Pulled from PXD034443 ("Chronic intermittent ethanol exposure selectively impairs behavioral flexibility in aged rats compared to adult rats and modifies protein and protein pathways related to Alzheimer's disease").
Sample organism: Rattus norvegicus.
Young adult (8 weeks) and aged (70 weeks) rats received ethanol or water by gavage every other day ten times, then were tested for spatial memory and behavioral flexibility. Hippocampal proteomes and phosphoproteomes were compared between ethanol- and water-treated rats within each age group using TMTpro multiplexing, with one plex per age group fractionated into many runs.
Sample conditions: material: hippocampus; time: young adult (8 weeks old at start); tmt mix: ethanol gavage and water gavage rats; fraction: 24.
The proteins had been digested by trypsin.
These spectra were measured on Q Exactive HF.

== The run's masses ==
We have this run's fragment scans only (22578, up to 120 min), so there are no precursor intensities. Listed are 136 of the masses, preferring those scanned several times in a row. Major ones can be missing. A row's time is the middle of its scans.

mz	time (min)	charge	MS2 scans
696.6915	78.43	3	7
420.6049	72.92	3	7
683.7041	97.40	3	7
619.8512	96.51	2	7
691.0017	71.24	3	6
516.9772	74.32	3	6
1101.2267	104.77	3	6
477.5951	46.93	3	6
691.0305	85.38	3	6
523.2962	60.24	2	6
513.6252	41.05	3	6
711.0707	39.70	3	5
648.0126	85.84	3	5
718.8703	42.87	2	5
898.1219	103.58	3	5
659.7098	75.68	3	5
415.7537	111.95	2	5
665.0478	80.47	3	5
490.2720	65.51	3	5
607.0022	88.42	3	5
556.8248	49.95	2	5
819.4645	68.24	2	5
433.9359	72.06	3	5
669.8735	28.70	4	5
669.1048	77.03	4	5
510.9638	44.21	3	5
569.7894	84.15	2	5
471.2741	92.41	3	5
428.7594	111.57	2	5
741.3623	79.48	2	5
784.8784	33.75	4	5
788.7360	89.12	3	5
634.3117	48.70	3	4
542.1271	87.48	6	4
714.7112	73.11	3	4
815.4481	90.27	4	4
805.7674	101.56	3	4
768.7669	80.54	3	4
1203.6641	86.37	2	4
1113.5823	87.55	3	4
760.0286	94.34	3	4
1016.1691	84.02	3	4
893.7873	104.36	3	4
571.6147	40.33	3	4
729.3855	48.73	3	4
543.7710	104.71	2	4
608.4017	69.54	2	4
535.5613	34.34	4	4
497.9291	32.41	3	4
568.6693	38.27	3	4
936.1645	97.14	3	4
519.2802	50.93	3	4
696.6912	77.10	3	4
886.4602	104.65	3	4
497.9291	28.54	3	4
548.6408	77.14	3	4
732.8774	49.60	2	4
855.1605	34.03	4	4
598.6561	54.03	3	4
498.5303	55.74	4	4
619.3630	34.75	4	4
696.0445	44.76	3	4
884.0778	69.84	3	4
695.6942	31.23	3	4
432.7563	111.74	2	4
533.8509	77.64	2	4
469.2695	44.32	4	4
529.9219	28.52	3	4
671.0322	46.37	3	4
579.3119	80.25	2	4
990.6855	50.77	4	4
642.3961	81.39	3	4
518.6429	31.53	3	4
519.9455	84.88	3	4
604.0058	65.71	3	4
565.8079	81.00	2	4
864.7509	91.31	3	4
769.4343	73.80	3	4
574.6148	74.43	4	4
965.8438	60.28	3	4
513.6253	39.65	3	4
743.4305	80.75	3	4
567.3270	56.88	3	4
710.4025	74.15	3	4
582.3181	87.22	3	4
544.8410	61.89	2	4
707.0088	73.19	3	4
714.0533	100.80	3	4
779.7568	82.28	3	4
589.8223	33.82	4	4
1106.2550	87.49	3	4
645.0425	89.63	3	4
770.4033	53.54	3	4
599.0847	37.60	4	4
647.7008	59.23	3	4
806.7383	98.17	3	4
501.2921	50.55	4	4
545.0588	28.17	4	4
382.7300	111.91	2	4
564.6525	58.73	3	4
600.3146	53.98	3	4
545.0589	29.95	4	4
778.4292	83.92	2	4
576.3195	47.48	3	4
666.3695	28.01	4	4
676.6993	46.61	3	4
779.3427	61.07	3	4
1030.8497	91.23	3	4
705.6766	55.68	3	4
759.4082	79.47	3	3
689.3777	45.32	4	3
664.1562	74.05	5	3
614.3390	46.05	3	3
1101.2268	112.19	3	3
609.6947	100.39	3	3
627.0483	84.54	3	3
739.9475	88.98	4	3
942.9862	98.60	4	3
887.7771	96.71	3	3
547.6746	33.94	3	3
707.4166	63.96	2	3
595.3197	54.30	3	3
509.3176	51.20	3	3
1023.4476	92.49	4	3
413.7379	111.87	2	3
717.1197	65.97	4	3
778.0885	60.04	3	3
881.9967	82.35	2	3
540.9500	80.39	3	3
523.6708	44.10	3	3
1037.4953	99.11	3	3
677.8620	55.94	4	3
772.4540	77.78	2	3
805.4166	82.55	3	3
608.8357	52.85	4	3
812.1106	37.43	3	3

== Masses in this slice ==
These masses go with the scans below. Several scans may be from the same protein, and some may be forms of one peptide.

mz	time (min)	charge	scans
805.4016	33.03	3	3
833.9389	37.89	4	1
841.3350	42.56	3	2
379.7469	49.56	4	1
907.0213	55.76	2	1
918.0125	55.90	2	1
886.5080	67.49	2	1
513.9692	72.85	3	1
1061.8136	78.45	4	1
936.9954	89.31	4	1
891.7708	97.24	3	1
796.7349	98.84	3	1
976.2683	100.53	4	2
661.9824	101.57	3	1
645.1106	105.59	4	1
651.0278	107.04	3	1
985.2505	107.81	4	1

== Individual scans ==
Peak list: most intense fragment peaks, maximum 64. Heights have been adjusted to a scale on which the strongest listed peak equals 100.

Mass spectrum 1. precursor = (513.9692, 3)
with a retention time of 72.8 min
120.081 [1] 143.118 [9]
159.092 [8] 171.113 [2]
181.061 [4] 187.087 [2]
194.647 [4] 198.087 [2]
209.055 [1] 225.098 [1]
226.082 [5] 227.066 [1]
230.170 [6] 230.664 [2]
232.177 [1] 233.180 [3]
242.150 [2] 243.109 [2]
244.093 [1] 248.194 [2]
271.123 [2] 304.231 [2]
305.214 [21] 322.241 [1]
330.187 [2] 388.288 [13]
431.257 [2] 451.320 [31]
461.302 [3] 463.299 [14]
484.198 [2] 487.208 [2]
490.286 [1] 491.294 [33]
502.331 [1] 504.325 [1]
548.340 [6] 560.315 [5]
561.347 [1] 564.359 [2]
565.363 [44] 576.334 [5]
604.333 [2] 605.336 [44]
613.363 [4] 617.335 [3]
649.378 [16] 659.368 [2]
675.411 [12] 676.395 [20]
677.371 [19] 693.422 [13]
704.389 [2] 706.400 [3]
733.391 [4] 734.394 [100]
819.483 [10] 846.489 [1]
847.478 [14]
Peak annotations:
- 143.12: GL-CO internal
- 159.09: immonium W
- 171.11: GL internal
- 242.15: LQ internal
- 243.11: QN internal
- 305.21: whole tag
- 451.32: y1
- 463.30: a1
- 491.29: b1
- 548.34: y2-NH3
- 565.36: y2
- 649.38: a2
- 659.37: b2-H2O
- 675.41: y3-H2O
- 676.40: y3-NH3
- 677.37: b2
- 693.42: y3
- 706.40: a3
- 734.39: b3
- 819.48: a4
- 847.48: b4
Plausible peptides:
1. [TMTpro]-WWGLQNK[TMTpro] (prob. 99%)
From: Phosphatidylinositol transfer protein alpha isoform (Pitpna, P16446)

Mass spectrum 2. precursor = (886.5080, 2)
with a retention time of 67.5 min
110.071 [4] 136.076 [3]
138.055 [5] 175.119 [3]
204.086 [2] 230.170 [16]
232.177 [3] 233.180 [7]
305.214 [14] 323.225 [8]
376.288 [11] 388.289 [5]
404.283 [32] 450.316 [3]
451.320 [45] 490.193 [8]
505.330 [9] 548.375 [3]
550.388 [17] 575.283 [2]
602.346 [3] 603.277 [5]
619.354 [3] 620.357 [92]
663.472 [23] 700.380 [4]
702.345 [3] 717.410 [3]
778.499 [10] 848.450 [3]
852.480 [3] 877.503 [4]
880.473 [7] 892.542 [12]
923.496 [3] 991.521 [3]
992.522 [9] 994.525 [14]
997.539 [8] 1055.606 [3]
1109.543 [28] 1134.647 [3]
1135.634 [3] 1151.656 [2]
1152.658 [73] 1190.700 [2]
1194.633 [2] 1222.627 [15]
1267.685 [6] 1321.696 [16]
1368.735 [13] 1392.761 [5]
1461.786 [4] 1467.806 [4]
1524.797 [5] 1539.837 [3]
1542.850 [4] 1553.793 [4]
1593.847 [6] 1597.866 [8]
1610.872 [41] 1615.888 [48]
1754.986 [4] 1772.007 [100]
Peak annotations:
- 136.08: immonium Y
- 305.21: whole tag
- 376.29: a1
- 404.28: b1
- 451.32: y1
- 490.19: DPYN internal
- 505.33: b2
- 550.39: y2
- 602.35: b3-H2O
- 603.28: PYNDL internal
- 620.36: b3
- 663.47: y3
- 702.35: PYNDLV internal
- 717.41: b4
- 778.50: y4
- 852.48: a5
- 877.50: precursor-H2O^2
- 880.47: b5
- 892.54: y5
- 994.53: b6
- 1055.61: y6
- 1109.54: b7
- 1134.65: y7-H2O
- 1135.63: y7-NH3
- 1152.66: y7
- 1194.63: a8
- 1222.63: b8
- 1267.69: y8
- 1321.70: b9
- 1368.74: y9
- 1772.01: precursor
Plausible peptides:
1. [TMTpro]-VTDPYNDLVK[TMTpro] (prob. 99%)
From: Metal transporter CNNM2 (Cnnm2, Q5U2P1)

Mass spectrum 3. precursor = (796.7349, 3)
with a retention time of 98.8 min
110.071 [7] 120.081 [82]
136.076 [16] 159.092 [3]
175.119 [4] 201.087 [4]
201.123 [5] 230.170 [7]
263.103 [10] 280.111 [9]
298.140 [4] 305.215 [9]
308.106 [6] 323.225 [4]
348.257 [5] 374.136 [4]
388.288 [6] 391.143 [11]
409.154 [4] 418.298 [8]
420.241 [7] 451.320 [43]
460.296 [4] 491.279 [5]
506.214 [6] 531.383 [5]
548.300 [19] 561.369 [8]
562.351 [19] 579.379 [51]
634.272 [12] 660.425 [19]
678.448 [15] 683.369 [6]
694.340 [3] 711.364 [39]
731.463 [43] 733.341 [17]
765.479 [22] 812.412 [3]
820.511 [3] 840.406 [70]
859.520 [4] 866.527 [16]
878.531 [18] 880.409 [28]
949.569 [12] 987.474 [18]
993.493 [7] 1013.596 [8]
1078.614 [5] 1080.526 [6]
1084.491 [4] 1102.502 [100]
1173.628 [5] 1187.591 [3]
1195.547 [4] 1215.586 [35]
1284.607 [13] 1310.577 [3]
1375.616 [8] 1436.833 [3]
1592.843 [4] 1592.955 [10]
Peak annotations:
- 120.08: immonium F
- 175.12: y1
- 305.22: whole tag
- 418.30: b1
- 506.21: y4
- 531.38: b2
- 634.27: y5
- 660.43: b3
- 731.46: b4
- 733.34: y6
- 878.53: b5
- 880.41: y7
- 949.57: b6
- 993.49: y8
- 1078.61: b7
- 1080.53: y9
- 1195.55: y10
- 1310.58: y11
Plausible peptides:
1. [TMTpro]-ILEAFAEDDSLFVQNC[Carbamidomethyl]GR (prob. 99%)
From: Phosphatidylinositol 3,4,5-trisphosphate-dependent Rac exchanger 1 protein (Prex1, A0A8I6GLR6)
Apparently also in the isolation window: [TMTpro]-DAGYEFDIC[Carbamidomethyl]FTSVQK[TMTpro] (3+, m/z 796.74): y1 451.32, b2 491.28, b3 548.30, y2 579.38, y3 678.45, b4 711.36, y4 765.48, b5 840.41, y5 866.53, b6 987.47, y6 1013.60, b7 1102.50, y7 1173.63, b8 1215.59, b9 1375.62

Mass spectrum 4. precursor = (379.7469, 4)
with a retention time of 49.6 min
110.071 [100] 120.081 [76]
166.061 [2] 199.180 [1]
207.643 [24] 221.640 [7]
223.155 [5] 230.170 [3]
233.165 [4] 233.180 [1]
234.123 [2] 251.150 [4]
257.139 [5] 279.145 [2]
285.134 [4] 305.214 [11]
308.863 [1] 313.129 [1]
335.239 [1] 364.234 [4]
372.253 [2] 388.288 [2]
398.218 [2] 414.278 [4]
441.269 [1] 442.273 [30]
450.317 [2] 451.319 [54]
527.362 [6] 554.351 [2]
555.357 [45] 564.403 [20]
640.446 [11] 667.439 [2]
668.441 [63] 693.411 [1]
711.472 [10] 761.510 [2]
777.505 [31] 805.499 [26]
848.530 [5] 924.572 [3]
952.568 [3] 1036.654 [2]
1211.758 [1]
Peak annotations:
- 110.07: immonium H
- 120.08: immonium F
- 221.64: b1^2
- 223.16: IH-CO internal
- 251.15: IH internal
- 257.14: HF-CO internal
- 285.13: HF internal
- 305.21: whole tag
- 364.23: LIH internal
- 398.22: IHF internal
- 414.28: a1
- 442.27: b1
- 451.32: y1
- 527.36: a2
- 555.36: b2
- 564.40: y2
- 640.45: a3
- 668.44: b3
- 711.47: y3
- 777.51: a4
- 805.50: b4
- 848.53: y4
- 924.57: a5
- 952.57: b5
Plausible peptides:
1. [TMTpro]-HLIHFLK[TMTpro] (prob. 99%)
From: Spermatogenesis-defective protein 39 homolog (Vipas39, Q5PQN6)

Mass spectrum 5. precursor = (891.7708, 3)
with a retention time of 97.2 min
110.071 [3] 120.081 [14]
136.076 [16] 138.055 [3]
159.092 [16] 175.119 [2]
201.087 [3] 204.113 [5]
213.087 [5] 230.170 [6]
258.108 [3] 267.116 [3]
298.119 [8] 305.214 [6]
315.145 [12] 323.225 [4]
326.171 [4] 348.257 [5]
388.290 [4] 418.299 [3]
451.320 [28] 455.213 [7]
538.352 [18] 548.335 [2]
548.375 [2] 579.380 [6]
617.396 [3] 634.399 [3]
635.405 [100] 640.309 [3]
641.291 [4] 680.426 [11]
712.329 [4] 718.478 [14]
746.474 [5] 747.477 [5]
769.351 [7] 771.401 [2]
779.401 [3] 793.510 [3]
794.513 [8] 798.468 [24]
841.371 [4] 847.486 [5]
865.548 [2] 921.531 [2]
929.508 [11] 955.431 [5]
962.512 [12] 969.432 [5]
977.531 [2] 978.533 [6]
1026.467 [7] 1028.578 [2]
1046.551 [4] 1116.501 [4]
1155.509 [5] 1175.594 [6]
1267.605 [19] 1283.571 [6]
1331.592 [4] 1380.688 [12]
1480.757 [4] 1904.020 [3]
Peak annotations:
- 120.08: immonium F
- 136.08: immonium Y
- 159.09: immonium W
- 201.09: AE internal
- 213.09: PD internal
- 258.11: EQ internal
- 298.12: b2-NH3
- 305.21: whole tag
- 315.15: b2
- 326.17: PDI internal
- 451.32: y1
- 455.21: PDIE internal
- 538.35: y2
- 617.40: y3-H2O
- 635.41: y3
- 640.31: b5
- 641.29: PDIEW internal
- 712.33: PDIEWA internal
- 769.35: b6
- 798.47: y4
- 929.51: y5
- 955.43: b7
- 1026.47: b8
- 1028.58: y6
- 1155.51: b9
- 1283.57: b10
Plausible peptides:
1. WQPDIEWAEQFSGAVMYPSK[TMTpro] (prob. 99%)
From: NADH dehydrogenase [ubiquinone] iron-sulfur protein 2, mitochondrial (Ndufs2, Q641Y2)

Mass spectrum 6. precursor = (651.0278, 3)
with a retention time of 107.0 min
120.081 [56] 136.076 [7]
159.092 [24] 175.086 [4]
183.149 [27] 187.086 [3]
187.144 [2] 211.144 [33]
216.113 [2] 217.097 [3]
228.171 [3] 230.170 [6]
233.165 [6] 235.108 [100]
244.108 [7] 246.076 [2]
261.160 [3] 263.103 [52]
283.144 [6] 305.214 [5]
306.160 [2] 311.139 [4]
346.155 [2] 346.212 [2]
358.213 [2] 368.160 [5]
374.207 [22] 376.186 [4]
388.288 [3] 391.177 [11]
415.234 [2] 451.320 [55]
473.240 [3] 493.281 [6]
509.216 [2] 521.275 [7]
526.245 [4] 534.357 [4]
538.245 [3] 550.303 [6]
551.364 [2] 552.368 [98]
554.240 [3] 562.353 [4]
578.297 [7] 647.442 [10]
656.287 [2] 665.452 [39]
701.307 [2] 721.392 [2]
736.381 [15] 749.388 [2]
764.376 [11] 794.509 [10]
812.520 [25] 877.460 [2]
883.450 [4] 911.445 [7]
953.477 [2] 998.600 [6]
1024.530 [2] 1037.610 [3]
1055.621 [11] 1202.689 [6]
Peak annotations:
- 120.08: immonium F
- 136.08: immonium Y
- 159.09: immonium W
- 183.15: LP-CO internal
- 211.14: LP internal
- 216.11: GW-CO internal
- 233.17: FL-CO internal
- 235.11: a2
- 244.11: GW internal
- 261.16: FL internal
- 263.10: b2
- 283.14: YF-CO internal
- 305.21: whole tag
- 311.14: YF internal
- 358.21: FLP internal
- 368.16: YFG internal
- 374.21: PLY internal
- 376.19: b3
- 391.18: FGW internal
- 451.32: y1
- 473.24: b4
- 521.28: PLYF internal
- 534.36: y2-H2O
- 538.25: FGWF internal
- 552.37: y2
- 554.24: YFGW internal
- 578.30: PLYFG internal
- 647.44: y3-H2O
- 665.45: y3
- 721.39: a6
- 749.39: b6
- 764.38: PLYFGW internal
- 794.51: y4-H2O
- 812.52: y4
- 953.48: b8
- 998.60: y5
- 1037.61: y6-H2O
- 1055.62: y6
- 1202.69: y7
Plausible peptides:
1. DFLPLYFGWFLTK[TMTpro] (prob. 99%)
From: 2',3'-cyclic-nucleotide 3'-phosphodiesterase (Cnp, P13233)

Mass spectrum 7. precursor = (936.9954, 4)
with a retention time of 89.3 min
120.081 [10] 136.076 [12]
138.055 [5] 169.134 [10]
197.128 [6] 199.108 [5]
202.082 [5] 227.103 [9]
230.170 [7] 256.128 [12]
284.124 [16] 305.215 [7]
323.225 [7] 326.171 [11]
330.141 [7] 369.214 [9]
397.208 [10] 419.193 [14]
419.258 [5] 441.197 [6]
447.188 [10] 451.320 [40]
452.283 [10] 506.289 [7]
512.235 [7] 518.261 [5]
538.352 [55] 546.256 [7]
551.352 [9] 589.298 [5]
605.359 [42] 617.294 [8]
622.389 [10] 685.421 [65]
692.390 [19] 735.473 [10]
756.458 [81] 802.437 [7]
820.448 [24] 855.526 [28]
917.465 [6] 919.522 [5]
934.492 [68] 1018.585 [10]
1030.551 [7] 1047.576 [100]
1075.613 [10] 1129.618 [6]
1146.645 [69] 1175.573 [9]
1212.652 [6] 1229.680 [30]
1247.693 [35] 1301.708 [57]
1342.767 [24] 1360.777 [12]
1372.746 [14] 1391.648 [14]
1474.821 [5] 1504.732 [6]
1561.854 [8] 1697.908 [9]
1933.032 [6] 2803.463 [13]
Peak annotations:
- 120.08: immonium F
- 136.08: immonium Y
- 169.13: PV-CO internal
- 197.13: PV internal
- 199.11: PE-CO internal
- 202.08: NS internal
- 227.10: PE internal
- 284.12: PEG internal
- 305.22: whole tag
- 326.17: IDP internal
- 330.14: SQN internal
- 397.21: PVEA internal
- 419.26: b1
- 441.20: DPVE internal
- 447.19: PEGY internal
- 451.32: y1
- 506.29: b2
- 538.35: y2
- 546.26: PEGYV internal
- 605.36: b3
- 617.29: PEGYVA internal
- 685.42: y3
- 692.39: b4
- 756.46: y4
- 802.44: b5-H2O
- 820.45: b5
- 855.53: y5
- 917.47: b6-NH3
- 934.49: b6
- 1018.59: y6
- 1030.55: b7-NH3
- 1047.58: b7
- 1075.61: y7
- 1129.62: b8-NH3
- 1146.65: b8
- 1229.68: b9-H2O
- 1247.69: b9
- 1301.71: y9
- 1342.77: b10-H2O
- 1360.78: b10
- 1372.75: y10
- 1474.82: b11
- 1561.85: b12
- 1697.91: y13
- 1933.03: b16
Plausible peptides:
1. [TMTpro]-NSVSQNLVTINSGSNIDPVEAPEGYVAFSK[TMTpro] (prob. 99%)
From: Transferrin receptor protein 1 (Tfrc, Q99376)

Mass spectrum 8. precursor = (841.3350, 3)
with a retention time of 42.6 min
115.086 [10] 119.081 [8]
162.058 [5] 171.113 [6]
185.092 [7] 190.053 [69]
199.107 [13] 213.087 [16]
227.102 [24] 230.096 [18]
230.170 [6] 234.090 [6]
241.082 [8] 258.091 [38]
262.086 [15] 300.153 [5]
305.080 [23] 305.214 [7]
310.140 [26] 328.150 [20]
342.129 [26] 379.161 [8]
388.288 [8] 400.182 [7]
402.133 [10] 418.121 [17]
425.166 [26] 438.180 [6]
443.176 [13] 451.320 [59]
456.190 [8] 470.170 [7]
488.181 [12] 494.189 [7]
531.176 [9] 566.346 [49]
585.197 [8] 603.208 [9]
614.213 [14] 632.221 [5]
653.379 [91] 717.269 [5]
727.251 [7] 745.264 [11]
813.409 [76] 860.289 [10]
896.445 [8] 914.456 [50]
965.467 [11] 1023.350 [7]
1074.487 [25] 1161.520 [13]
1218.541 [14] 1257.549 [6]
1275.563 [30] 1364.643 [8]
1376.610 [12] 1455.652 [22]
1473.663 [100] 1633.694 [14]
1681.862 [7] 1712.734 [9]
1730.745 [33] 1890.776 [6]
Peak annotations:
- 162.06: a1
- 171.11: PT-CO internal
- 185.09: DP-CO internal
- 190.05: b1
- 199.11: PT internal
- 213.09: DP internal
- 227.10: PE internal
- 230.10: C[Carbamidomethyl]P-CO internal
- 234.09: TC[Carbamidomethyl]-CO internal
- 241.08: b2-CH4SO
- 258.09: C[Carbamidomethyl]P internal
- 262.09: TC[Carbamidomethyl] internal
- 305.08: b2
- 305.21: whole tag
- 310.14: PET-H2O internal
- 328.15: PET internal
- 342.13: DPE internal
- 400.18: PTGGS internal
- 402.13: b3
- 418.12: C[Carbamidomethyl]PC[Carbamidomethyl] internal
- 443.18: DPET internal
- 451.32: y1
- 456.19: PC[Carbamidomethyl]PT internal
- 488.18: PETC[Carbamidomethyl] internal
- 531.18: b4
- 566.35: y2
- 614.21: b5-H2O
- 632.22: b5
- 653.38: y3
- 745.26: PETC[Carbamidomethyl]PC[Carbamidomethyl] internal
- 813.41: y4
- 896.45: y5-H2O
- 914.46: y5
- 1074.49: y6
- 1161.52: y7
- 1218.54: y8
- 1257.55: y9-H2O
- 1275.56: y9
- 1376.61: y10
- 1455.65: y11-H2O
- 1473.66: y11
- 1633.69: y12
- 1712.73: y13-H2O
- 1730.75: y13
- 1890.78: y14
Plausible peptides:
1. [Acetyl]-M[Oxidation]DPETC[Carbamidomethyl]PC[Carbamidomethyl]PTGGSC[Carbamidomethyl]TC[Carbamidomethyl]SDK[TMTpro] (prob. 99%)
From: Metallothionein-3 (Mt3, P37361)

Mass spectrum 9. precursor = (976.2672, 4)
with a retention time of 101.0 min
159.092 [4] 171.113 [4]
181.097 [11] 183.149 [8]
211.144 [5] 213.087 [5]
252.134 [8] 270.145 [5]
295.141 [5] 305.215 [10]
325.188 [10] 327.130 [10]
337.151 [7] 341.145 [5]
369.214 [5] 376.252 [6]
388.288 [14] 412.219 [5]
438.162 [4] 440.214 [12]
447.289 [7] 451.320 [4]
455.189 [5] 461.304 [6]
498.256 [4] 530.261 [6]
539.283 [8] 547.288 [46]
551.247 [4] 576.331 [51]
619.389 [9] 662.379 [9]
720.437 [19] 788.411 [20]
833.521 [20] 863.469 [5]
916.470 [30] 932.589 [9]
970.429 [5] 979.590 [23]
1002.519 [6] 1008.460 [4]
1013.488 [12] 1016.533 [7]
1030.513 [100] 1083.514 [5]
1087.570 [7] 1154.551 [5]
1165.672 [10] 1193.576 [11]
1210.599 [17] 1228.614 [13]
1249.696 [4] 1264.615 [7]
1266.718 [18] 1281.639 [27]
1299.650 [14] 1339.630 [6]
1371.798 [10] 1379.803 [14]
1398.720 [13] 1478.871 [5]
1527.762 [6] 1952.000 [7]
Peak annotations: no assignments
Plausible peptides: no peptide assigned

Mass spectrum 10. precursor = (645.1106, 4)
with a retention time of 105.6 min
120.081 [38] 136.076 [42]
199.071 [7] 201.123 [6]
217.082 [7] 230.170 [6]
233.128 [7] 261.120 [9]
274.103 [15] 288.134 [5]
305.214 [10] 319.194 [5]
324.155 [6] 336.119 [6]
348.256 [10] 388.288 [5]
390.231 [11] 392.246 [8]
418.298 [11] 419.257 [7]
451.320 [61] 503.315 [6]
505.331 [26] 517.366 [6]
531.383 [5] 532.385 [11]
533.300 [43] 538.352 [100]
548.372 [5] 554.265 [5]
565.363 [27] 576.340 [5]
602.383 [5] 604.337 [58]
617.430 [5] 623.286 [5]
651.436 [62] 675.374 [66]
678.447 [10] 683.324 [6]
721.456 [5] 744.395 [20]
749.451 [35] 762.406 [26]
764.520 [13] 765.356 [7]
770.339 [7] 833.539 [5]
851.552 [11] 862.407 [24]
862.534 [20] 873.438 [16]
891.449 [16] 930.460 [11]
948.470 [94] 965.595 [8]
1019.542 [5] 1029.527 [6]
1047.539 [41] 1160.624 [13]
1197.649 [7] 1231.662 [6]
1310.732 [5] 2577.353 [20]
Peak annotations:
- 120.08: immonium F
- 199.07: SE-H2O internal
- 201.12: SL internal
- 217.08: SE internal
- 274.10: SEG internal
- 305.21: whole tag
- 419.26: b1
- 451.32: y1
- 533.30: b2
- 538.35: y2
- 576.34: a3
- 604.34: b3
- 651.44: y3
- 675.37: b4
- 744.40: b5-H2O
- 762.41: b5
- 764.52: y4
- 833.54: y5-H2O
- 851.55: y5
- 873.44: b6-H2O
- 891.45: b6
- 930.46: b7-H2O
- 948.47: b7
- 965.60: y6
- 1019.54: a8
- 1029.53: b8-H2O
- 1047.54: b8
- 1160.62: b9
- 1231.66: b10
Plausible peptides:
1. [TMTpro]-NNAASEGVLASFFNSLLSK[TMTpro] (prob. 99%)
From: Cytoplasmic dynein 1 light intermediate chain 2 (Dync1li2, Q62698)

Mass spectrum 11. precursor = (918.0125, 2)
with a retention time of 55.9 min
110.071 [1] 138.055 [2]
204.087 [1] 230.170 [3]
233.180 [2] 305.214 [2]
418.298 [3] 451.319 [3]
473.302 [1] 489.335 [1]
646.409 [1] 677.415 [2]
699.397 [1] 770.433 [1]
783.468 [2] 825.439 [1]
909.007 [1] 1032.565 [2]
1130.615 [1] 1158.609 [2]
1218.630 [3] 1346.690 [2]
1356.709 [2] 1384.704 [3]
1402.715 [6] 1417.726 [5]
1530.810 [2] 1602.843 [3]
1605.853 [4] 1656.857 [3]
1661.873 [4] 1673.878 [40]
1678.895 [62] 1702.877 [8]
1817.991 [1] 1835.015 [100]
Peak annotations:
- 305.21: whole tag
- 418.30: b1
- 451.32: y1
- 489.34: b2
- 699.40: y3
- 770.43: y4
- 909.01: precursor-H2O^2
- 1032.57: y6
- 1218.63: y8
- 1346.69: y9
- 1356.71: a10
- 1384.70: b10
- 1417.73: y10
- 1835.02: precursor
Plausible peptides:
1. [TMTpro]-LAQGEYVAPEK[TMTpro] with a sodium ion in place of a proton (+21.982 Da); the site is not settled (prob. 40%)
From: Long-chain-fatty-acid--CoA ligase 6 (Acsl6, P33124), if the peptide is right

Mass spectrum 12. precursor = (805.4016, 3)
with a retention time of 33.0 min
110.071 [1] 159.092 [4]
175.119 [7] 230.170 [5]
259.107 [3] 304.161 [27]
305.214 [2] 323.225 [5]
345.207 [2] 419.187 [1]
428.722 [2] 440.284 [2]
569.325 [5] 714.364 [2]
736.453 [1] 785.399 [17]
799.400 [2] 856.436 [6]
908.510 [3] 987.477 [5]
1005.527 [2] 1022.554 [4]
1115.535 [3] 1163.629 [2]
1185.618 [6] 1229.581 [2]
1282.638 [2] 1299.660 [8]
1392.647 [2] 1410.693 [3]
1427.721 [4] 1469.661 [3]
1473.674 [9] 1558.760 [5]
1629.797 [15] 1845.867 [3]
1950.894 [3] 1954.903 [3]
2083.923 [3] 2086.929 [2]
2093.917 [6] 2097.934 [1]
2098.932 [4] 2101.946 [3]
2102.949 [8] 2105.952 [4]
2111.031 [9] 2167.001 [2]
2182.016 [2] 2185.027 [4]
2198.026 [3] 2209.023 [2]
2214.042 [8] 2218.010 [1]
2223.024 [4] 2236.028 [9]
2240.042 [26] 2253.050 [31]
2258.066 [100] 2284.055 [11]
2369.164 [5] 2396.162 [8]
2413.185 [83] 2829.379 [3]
Peak annotations:
- 175.12: y1
- 304.16: y2
- 305.21: whole tag
- 419.19: y3
- 569.33: b2
- 714.36: y9^2
- 785.40: b4
- 799.40: precursor-H2O^3
- 856.44: b5
- 908.51: y5
- 987.48: b6
- 1005.53: y6-NH3
- 1022.55: y6
- 1115.54: b7
- 1185.62: y7
- 1229.58: b8
- 1282.64: y8-NH3
- 1299.66: y8
- 1392.65: b9
- 1410.69: y9-NH3
- 1427.72: y9
- 1558.76: y10
- 1629.80: y11
- 1845.87: y13
- 2111.03: b13
Plausible peptides:
1. [TMTpro]-TYTDAMQNYNGK[TMTpro]DER (prob. 99%)
From: Tetraspanin (Tspan7, A0A9K3Y7X8)

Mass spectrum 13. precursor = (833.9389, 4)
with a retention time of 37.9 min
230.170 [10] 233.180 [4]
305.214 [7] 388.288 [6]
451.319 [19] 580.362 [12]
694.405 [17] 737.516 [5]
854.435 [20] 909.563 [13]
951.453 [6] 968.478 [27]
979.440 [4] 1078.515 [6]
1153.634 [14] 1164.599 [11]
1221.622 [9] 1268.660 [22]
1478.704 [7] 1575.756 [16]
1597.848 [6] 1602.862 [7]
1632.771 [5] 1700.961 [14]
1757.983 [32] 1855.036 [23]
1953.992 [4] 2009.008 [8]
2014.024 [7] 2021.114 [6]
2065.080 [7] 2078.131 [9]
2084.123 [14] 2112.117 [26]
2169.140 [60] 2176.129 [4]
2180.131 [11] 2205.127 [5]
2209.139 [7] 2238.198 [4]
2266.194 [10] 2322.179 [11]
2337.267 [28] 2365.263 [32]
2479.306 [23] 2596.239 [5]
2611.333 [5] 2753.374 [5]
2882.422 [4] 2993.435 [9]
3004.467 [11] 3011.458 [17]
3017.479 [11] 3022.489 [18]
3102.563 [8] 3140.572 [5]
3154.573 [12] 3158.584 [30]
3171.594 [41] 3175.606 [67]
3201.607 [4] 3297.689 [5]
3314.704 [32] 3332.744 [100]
Peak annotations:
- 305.21: whole tag
- 451.32: y1
- 580.36: y2
- 694.41: y3
- 737.52: b1
- 854.44: y4
- 909.56: b3
- 951.45: y5-NH3
- 968.48: y5
- 1153.63: b5
- 1164.60: y7
- 1221.62: y8
- 1268.66: b6
- 1478.70: y10
- 1575.76: y11
- 1632.77: y12
- 1700.96: b7
- 1757.98: b8
- 1855.04: b9
- 2065.08: y13
- 2084.12: a11
- 2112.12: b11
- 2169.14: b12
- 2238.20: a13
- 2266.19: b13
- 2337.27: a14
- 2365.26: b14
- 2479.31: b15
- 2596.24: y18
- 2753.37: b17
- 2882.42: b18
- 3332.74: precursor
Plausible peptides:
1. [TMTpro]-K[TMTpro]GDEDDK[TMTpro]GPPC[Carbamidomethyl]GPVNC[Carbamidomethyl]NEK[TMTpro] (prob. 99%)
From: Proteasome activator complex subunit 1 (Psme1, Q63797)

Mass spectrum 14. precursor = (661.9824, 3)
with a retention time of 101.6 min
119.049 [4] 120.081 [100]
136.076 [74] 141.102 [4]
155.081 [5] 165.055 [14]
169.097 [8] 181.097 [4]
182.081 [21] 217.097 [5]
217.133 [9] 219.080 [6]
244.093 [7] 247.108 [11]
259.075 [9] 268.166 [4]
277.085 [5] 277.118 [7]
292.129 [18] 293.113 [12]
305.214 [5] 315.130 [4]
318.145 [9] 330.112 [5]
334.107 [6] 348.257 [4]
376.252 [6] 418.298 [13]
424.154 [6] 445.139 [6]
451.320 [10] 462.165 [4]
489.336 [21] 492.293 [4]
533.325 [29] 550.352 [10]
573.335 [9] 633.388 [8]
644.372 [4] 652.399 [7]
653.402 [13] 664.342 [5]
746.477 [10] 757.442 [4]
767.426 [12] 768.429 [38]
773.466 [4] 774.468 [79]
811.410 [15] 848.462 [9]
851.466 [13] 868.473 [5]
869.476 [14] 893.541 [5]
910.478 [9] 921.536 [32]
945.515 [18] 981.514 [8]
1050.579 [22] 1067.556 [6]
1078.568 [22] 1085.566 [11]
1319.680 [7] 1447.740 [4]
Peak annotations:
- 120.08: immonium F
- 136.08: immonium Y
- 182.08: y1
- 219.08: M[Oxidation]A internal
- 244.09: DQ internal
- 259.08: EM[Oxidation]-H2O internal
- 277.09: EM[Oxidation] internal
- 277.12: FE internal
- 292.13: y2-H2O
- 293.11: y2-NH3
- 305.21: whole tag
- 315.13: ADQ internal
- 334.11: M[Oxidation]AD internal
- 418.30: b1
- 424.15: FEM[Oxidation] internal
- 462.17: M[Oxidation]ADQ internal
- 533.33: b2
- 633.39: a3
- 746.48: a4
- 757.44: b4-NH3
- 774.47: b4
- 893.54: a5
- 921.54: b5
- 1050.58: b6
- 1319.68: b9-CH4SO
- 1447.74: b10-CH4SO
Plausible peptides:
1. [TMTpro]-LDQLFEM[Oxidation]ADQYQY (prob. 99%)
From: 2',3'-cyclic-nucleotide 3'-phosphodiesterase (Cnp, P13233)

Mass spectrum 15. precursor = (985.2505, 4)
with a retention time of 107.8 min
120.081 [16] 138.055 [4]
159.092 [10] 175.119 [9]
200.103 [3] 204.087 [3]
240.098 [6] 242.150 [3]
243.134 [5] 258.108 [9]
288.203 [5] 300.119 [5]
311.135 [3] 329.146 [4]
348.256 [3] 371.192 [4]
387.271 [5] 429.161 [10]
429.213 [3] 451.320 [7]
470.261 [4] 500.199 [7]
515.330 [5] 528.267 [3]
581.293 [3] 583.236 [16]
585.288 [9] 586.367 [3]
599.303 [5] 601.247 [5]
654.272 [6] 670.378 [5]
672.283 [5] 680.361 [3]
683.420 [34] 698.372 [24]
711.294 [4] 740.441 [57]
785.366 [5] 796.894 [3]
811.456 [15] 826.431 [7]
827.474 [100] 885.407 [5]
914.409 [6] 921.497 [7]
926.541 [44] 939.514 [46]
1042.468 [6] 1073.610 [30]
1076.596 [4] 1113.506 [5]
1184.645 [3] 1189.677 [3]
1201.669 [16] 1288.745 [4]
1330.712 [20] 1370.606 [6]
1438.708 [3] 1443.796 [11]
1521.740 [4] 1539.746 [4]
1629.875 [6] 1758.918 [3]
Peak annotations:
- 120.08: immonium F
- 159.09: immonium W
- 175.12: y1
- 200.10: QA internal
- 240.10: EQ-H2O internal
- 242.15: LQ internal
- 243.13: LE internal
- 258.11: EQ internal
- 288.20: y2
- 300.12: PSD internal
- 311.14: EQA-H2O internal
- 329.15: EQA internal
- 371.19: LEQ internal
- 387.27: y3
- 429.16: PSDE internal
- 429.21: EWL internal
- 470.26: b5
- 500.20: PSDEA internal
- 515.33: y4
- 581.29: b6-H2O
- 586.37: y5
- 599.30: b6
- 601.25: PSDEAT internal
- 670.38: a7
- 680.36: b7-H2O
- 683.42: y6
- 698.37: b7
- 740.44: y7
- 811.46: b8
- 827.47: y8
- 921.50: b9-H2O
- 926.54: y9
- 939.51: b9
- 1073.61: y10
- 1184.65: y11-NH3
- 1201.67: y11
- 1330.71: y12
- 1438.71: b14
- 1443.80: y13
- 1521.74: b15-H2O
- 1539.75: b15
- 1629.88: y14
- 1758.92: y15
Plausible peptides:
1. IGLADEVLQPSDEATALEQAQEWLEQFVSGPAQVIR (prob. 99%)
From: Ethylmalonyl-CoA decarboxylase (Echdc1, Q6AYG5)

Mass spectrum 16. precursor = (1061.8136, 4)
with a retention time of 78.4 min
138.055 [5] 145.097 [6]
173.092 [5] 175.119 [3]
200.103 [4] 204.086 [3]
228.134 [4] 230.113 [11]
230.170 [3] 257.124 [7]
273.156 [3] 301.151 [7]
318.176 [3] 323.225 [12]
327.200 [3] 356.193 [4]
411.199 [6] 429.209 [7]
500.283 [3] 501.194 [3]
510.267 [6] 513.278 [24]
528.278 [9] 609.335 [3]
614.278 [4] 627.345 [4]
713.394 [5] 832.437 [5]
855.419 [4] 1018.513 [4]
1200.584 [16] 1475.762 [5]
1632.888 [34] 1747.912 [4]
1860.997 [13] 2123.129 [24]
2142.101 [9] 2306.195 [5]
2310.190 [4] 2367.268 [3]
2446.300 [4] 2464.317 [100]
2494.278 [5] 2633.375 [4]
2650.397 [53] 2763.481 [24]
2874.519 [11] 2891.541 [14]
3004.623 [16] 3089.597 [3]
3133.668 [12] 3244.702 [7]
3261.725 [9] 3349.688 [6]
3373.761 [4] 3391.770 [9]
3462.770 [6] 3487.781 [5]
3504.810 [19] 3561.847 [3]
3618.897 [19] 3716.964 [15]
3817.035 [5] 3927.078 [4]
Peak annotations:
- 175.12: y1
- 200.10: y4-NH3^2
- 257.12: GAQ internal
- 327.20: QVV internal
- 356.19: GAQV internal
- 501.19: NEQE internal
- 513.28: y5
- 609.34: y6-NH3
- 713.39: y7
- 1200.58: y12
- 1632.89: y13
- 1747.91: y14
- 1861.00: y15
- 2142.10: y18-H2O
- 3618.90: b28
Plausible peptides:
1. [TMTpro]-TAGAQVVLNEQELQLWPSDLDK[TMTpro]PSSSESLPPGSR (prob. 60%)
From: 2',3'-cyclic-nucleotide 3'-phosphodiesterase (Cnp, P13233), if the peptide is right

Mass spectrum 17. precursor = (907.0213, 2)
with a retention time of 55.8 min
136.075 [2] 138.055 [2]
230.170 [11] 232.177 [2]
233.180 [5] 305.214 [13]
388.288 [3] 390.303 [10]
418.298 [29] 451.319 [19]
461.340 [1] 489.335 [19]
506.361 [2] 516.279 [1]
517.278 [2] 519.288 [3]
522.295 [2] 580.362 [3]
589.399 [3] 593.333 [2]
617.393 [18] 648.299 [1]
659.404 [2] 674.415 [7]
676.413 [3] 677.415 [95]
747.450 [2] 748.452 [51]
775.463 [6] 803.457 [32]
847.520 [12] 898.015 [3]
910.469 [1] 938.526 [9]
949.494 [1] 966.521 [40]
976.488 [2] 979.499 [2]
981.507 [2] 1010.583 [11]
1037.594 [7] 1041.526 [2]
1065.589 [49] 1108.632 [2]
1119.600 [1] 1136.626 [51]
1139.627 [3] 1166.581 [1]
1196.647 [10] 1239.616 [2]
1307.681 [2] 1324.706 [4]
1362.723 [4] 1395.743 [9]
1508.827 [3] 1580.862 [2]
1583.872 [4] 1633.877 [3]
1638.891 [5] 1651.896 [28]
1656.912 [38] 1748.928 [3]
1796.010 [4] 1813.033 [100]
Peak annotations:
- 136.08: immonium Y
- 305.21: whole tag
- 390.30: a1
- 418.30: b1
- 451.32: y1
- 461.34: a2
- 489.34: b2
- 580.36: y2
- 589.40: a3
- 617.39: b3
- 659.40: y3-H2O
- 674.42: b4
- 677.42: y3
- 748.45: y4
- 775.46: a5
- 803.46: b5
- 847.52: y5
- 898.02: precursor-H2O^2
- 938.53: a6
- 949.49: b6-NH3
- 966.52: b6
- 1010.58: y6
- 1037.59: a7
- 1065.59: b7
- 1108.63: a8
- 1119.60: b8-NH3
- 1136.63: b8
- 1139.63: y7
- 1196.65: y8
- 1307.68: y9-NH3
- 1324.71: y9
- 1362.72: b10
- 1395.74: y10
- 1813.03: precursor
Plausible peptides:
1. [TMTpro]-LAQGEYVAPEK[TMTpro] (prob. 99%)
From: Long-chain-fatty-acid--CoA ligase 6 (Acsl6, P33124)

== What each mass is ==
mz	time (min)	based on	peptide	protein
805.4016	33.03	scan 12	[TMTpro]-TYTDAMQNYNGK[TMTpro]DER	Tspan7
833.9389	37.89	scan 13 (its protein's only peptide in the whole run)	[TMTpro]-K[TMTpro]GDEDDK[TMTpro]GPPC[Carbamidomethyl]GPVNC[Carbamidomethyl]NEK[TMTpro]	Psme1 (rests on one peptide)
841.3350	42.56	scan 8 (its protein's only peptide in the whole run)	[Acetyl]-M[Oxidation]DPETC[Carbamidomethyl]PC[Carbamidomethyl]PTGGSC[Carbamidomethyl]TC[Carbamidomethyl]SDK[TMTpro]	Mt3 (rests on one peptide)
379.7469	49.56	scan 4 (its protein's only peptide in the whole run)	[TMTpro]-HLIHFLK[TMTpro]	Vipas39 (rests on one peptide)
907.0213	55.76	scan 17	[TMTpro]-LAQGEYVAPEK[TMTpro]	Acsl6
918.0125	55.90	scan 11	[TMTpro]-LAQGEYVAPEK[TMTpro] and a sodium ion in place of a proton (+21.982 Da), position not fixed by the fragments (only a guess)	Acsl6, if the peptide is right
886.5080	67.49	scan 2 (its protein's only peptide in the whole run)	[TMTpro]-VTDPYNDLVK[TMTpro]	Cnnm2 (rests on one peptide)
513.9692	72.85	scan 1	[TMTpro]-WWGLQNK[TMTpro]	Pitpna
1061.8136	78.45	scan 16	[TMTpro]-TAGAQVVLNEQELQLWPSDLDK[TMTpro]PSSSESLPPGSR (uncertain)	Cnp, if the peptide is right
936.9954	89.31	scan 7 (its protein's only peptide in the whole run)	[TMTpro]-NSVSQNLVTINSGSNIDPVEAPEGYVAFSK[TMTpro]	Tfrc (rests on one peptide)
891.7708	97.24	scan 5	WQPDIEWAEQFSGAVMYPSK[TMTpro]	Ndufs2
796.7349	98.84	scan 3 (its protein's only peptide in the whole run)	[TMTpro]-ILEAFAEDDSLFVQNC[Carbamidomethyl]GR	Prex1 (rests on one peptide)
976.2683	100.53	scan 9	no label	-
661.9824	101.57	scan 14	[TMTpro]-LDQLFEM[Oxidation]ADQYQY	Cnp
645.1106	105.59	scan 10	[TMTpro]-NNAASEGVLASFFNSLLSK[TMTpro]	Dync1li2
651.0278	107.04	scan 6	DFLPLYFGWFLTK[TMTpro]	Cnp
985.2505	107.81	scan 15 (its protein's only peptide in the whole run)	IGLADEVLQPSDEATALEQAQEWLEQFVSGPAQVIR	Echdc1 (rests on one peptide)

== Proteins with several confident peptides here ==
- Scans 6 and 14: 2 peptides of 2',3'-cyclic-nucleotide 3'-phosphodiesterase (Cnp, P13233). These scans cover residues 130-142 and 183-195 of its 420 residues. Scan 16 may belong here too.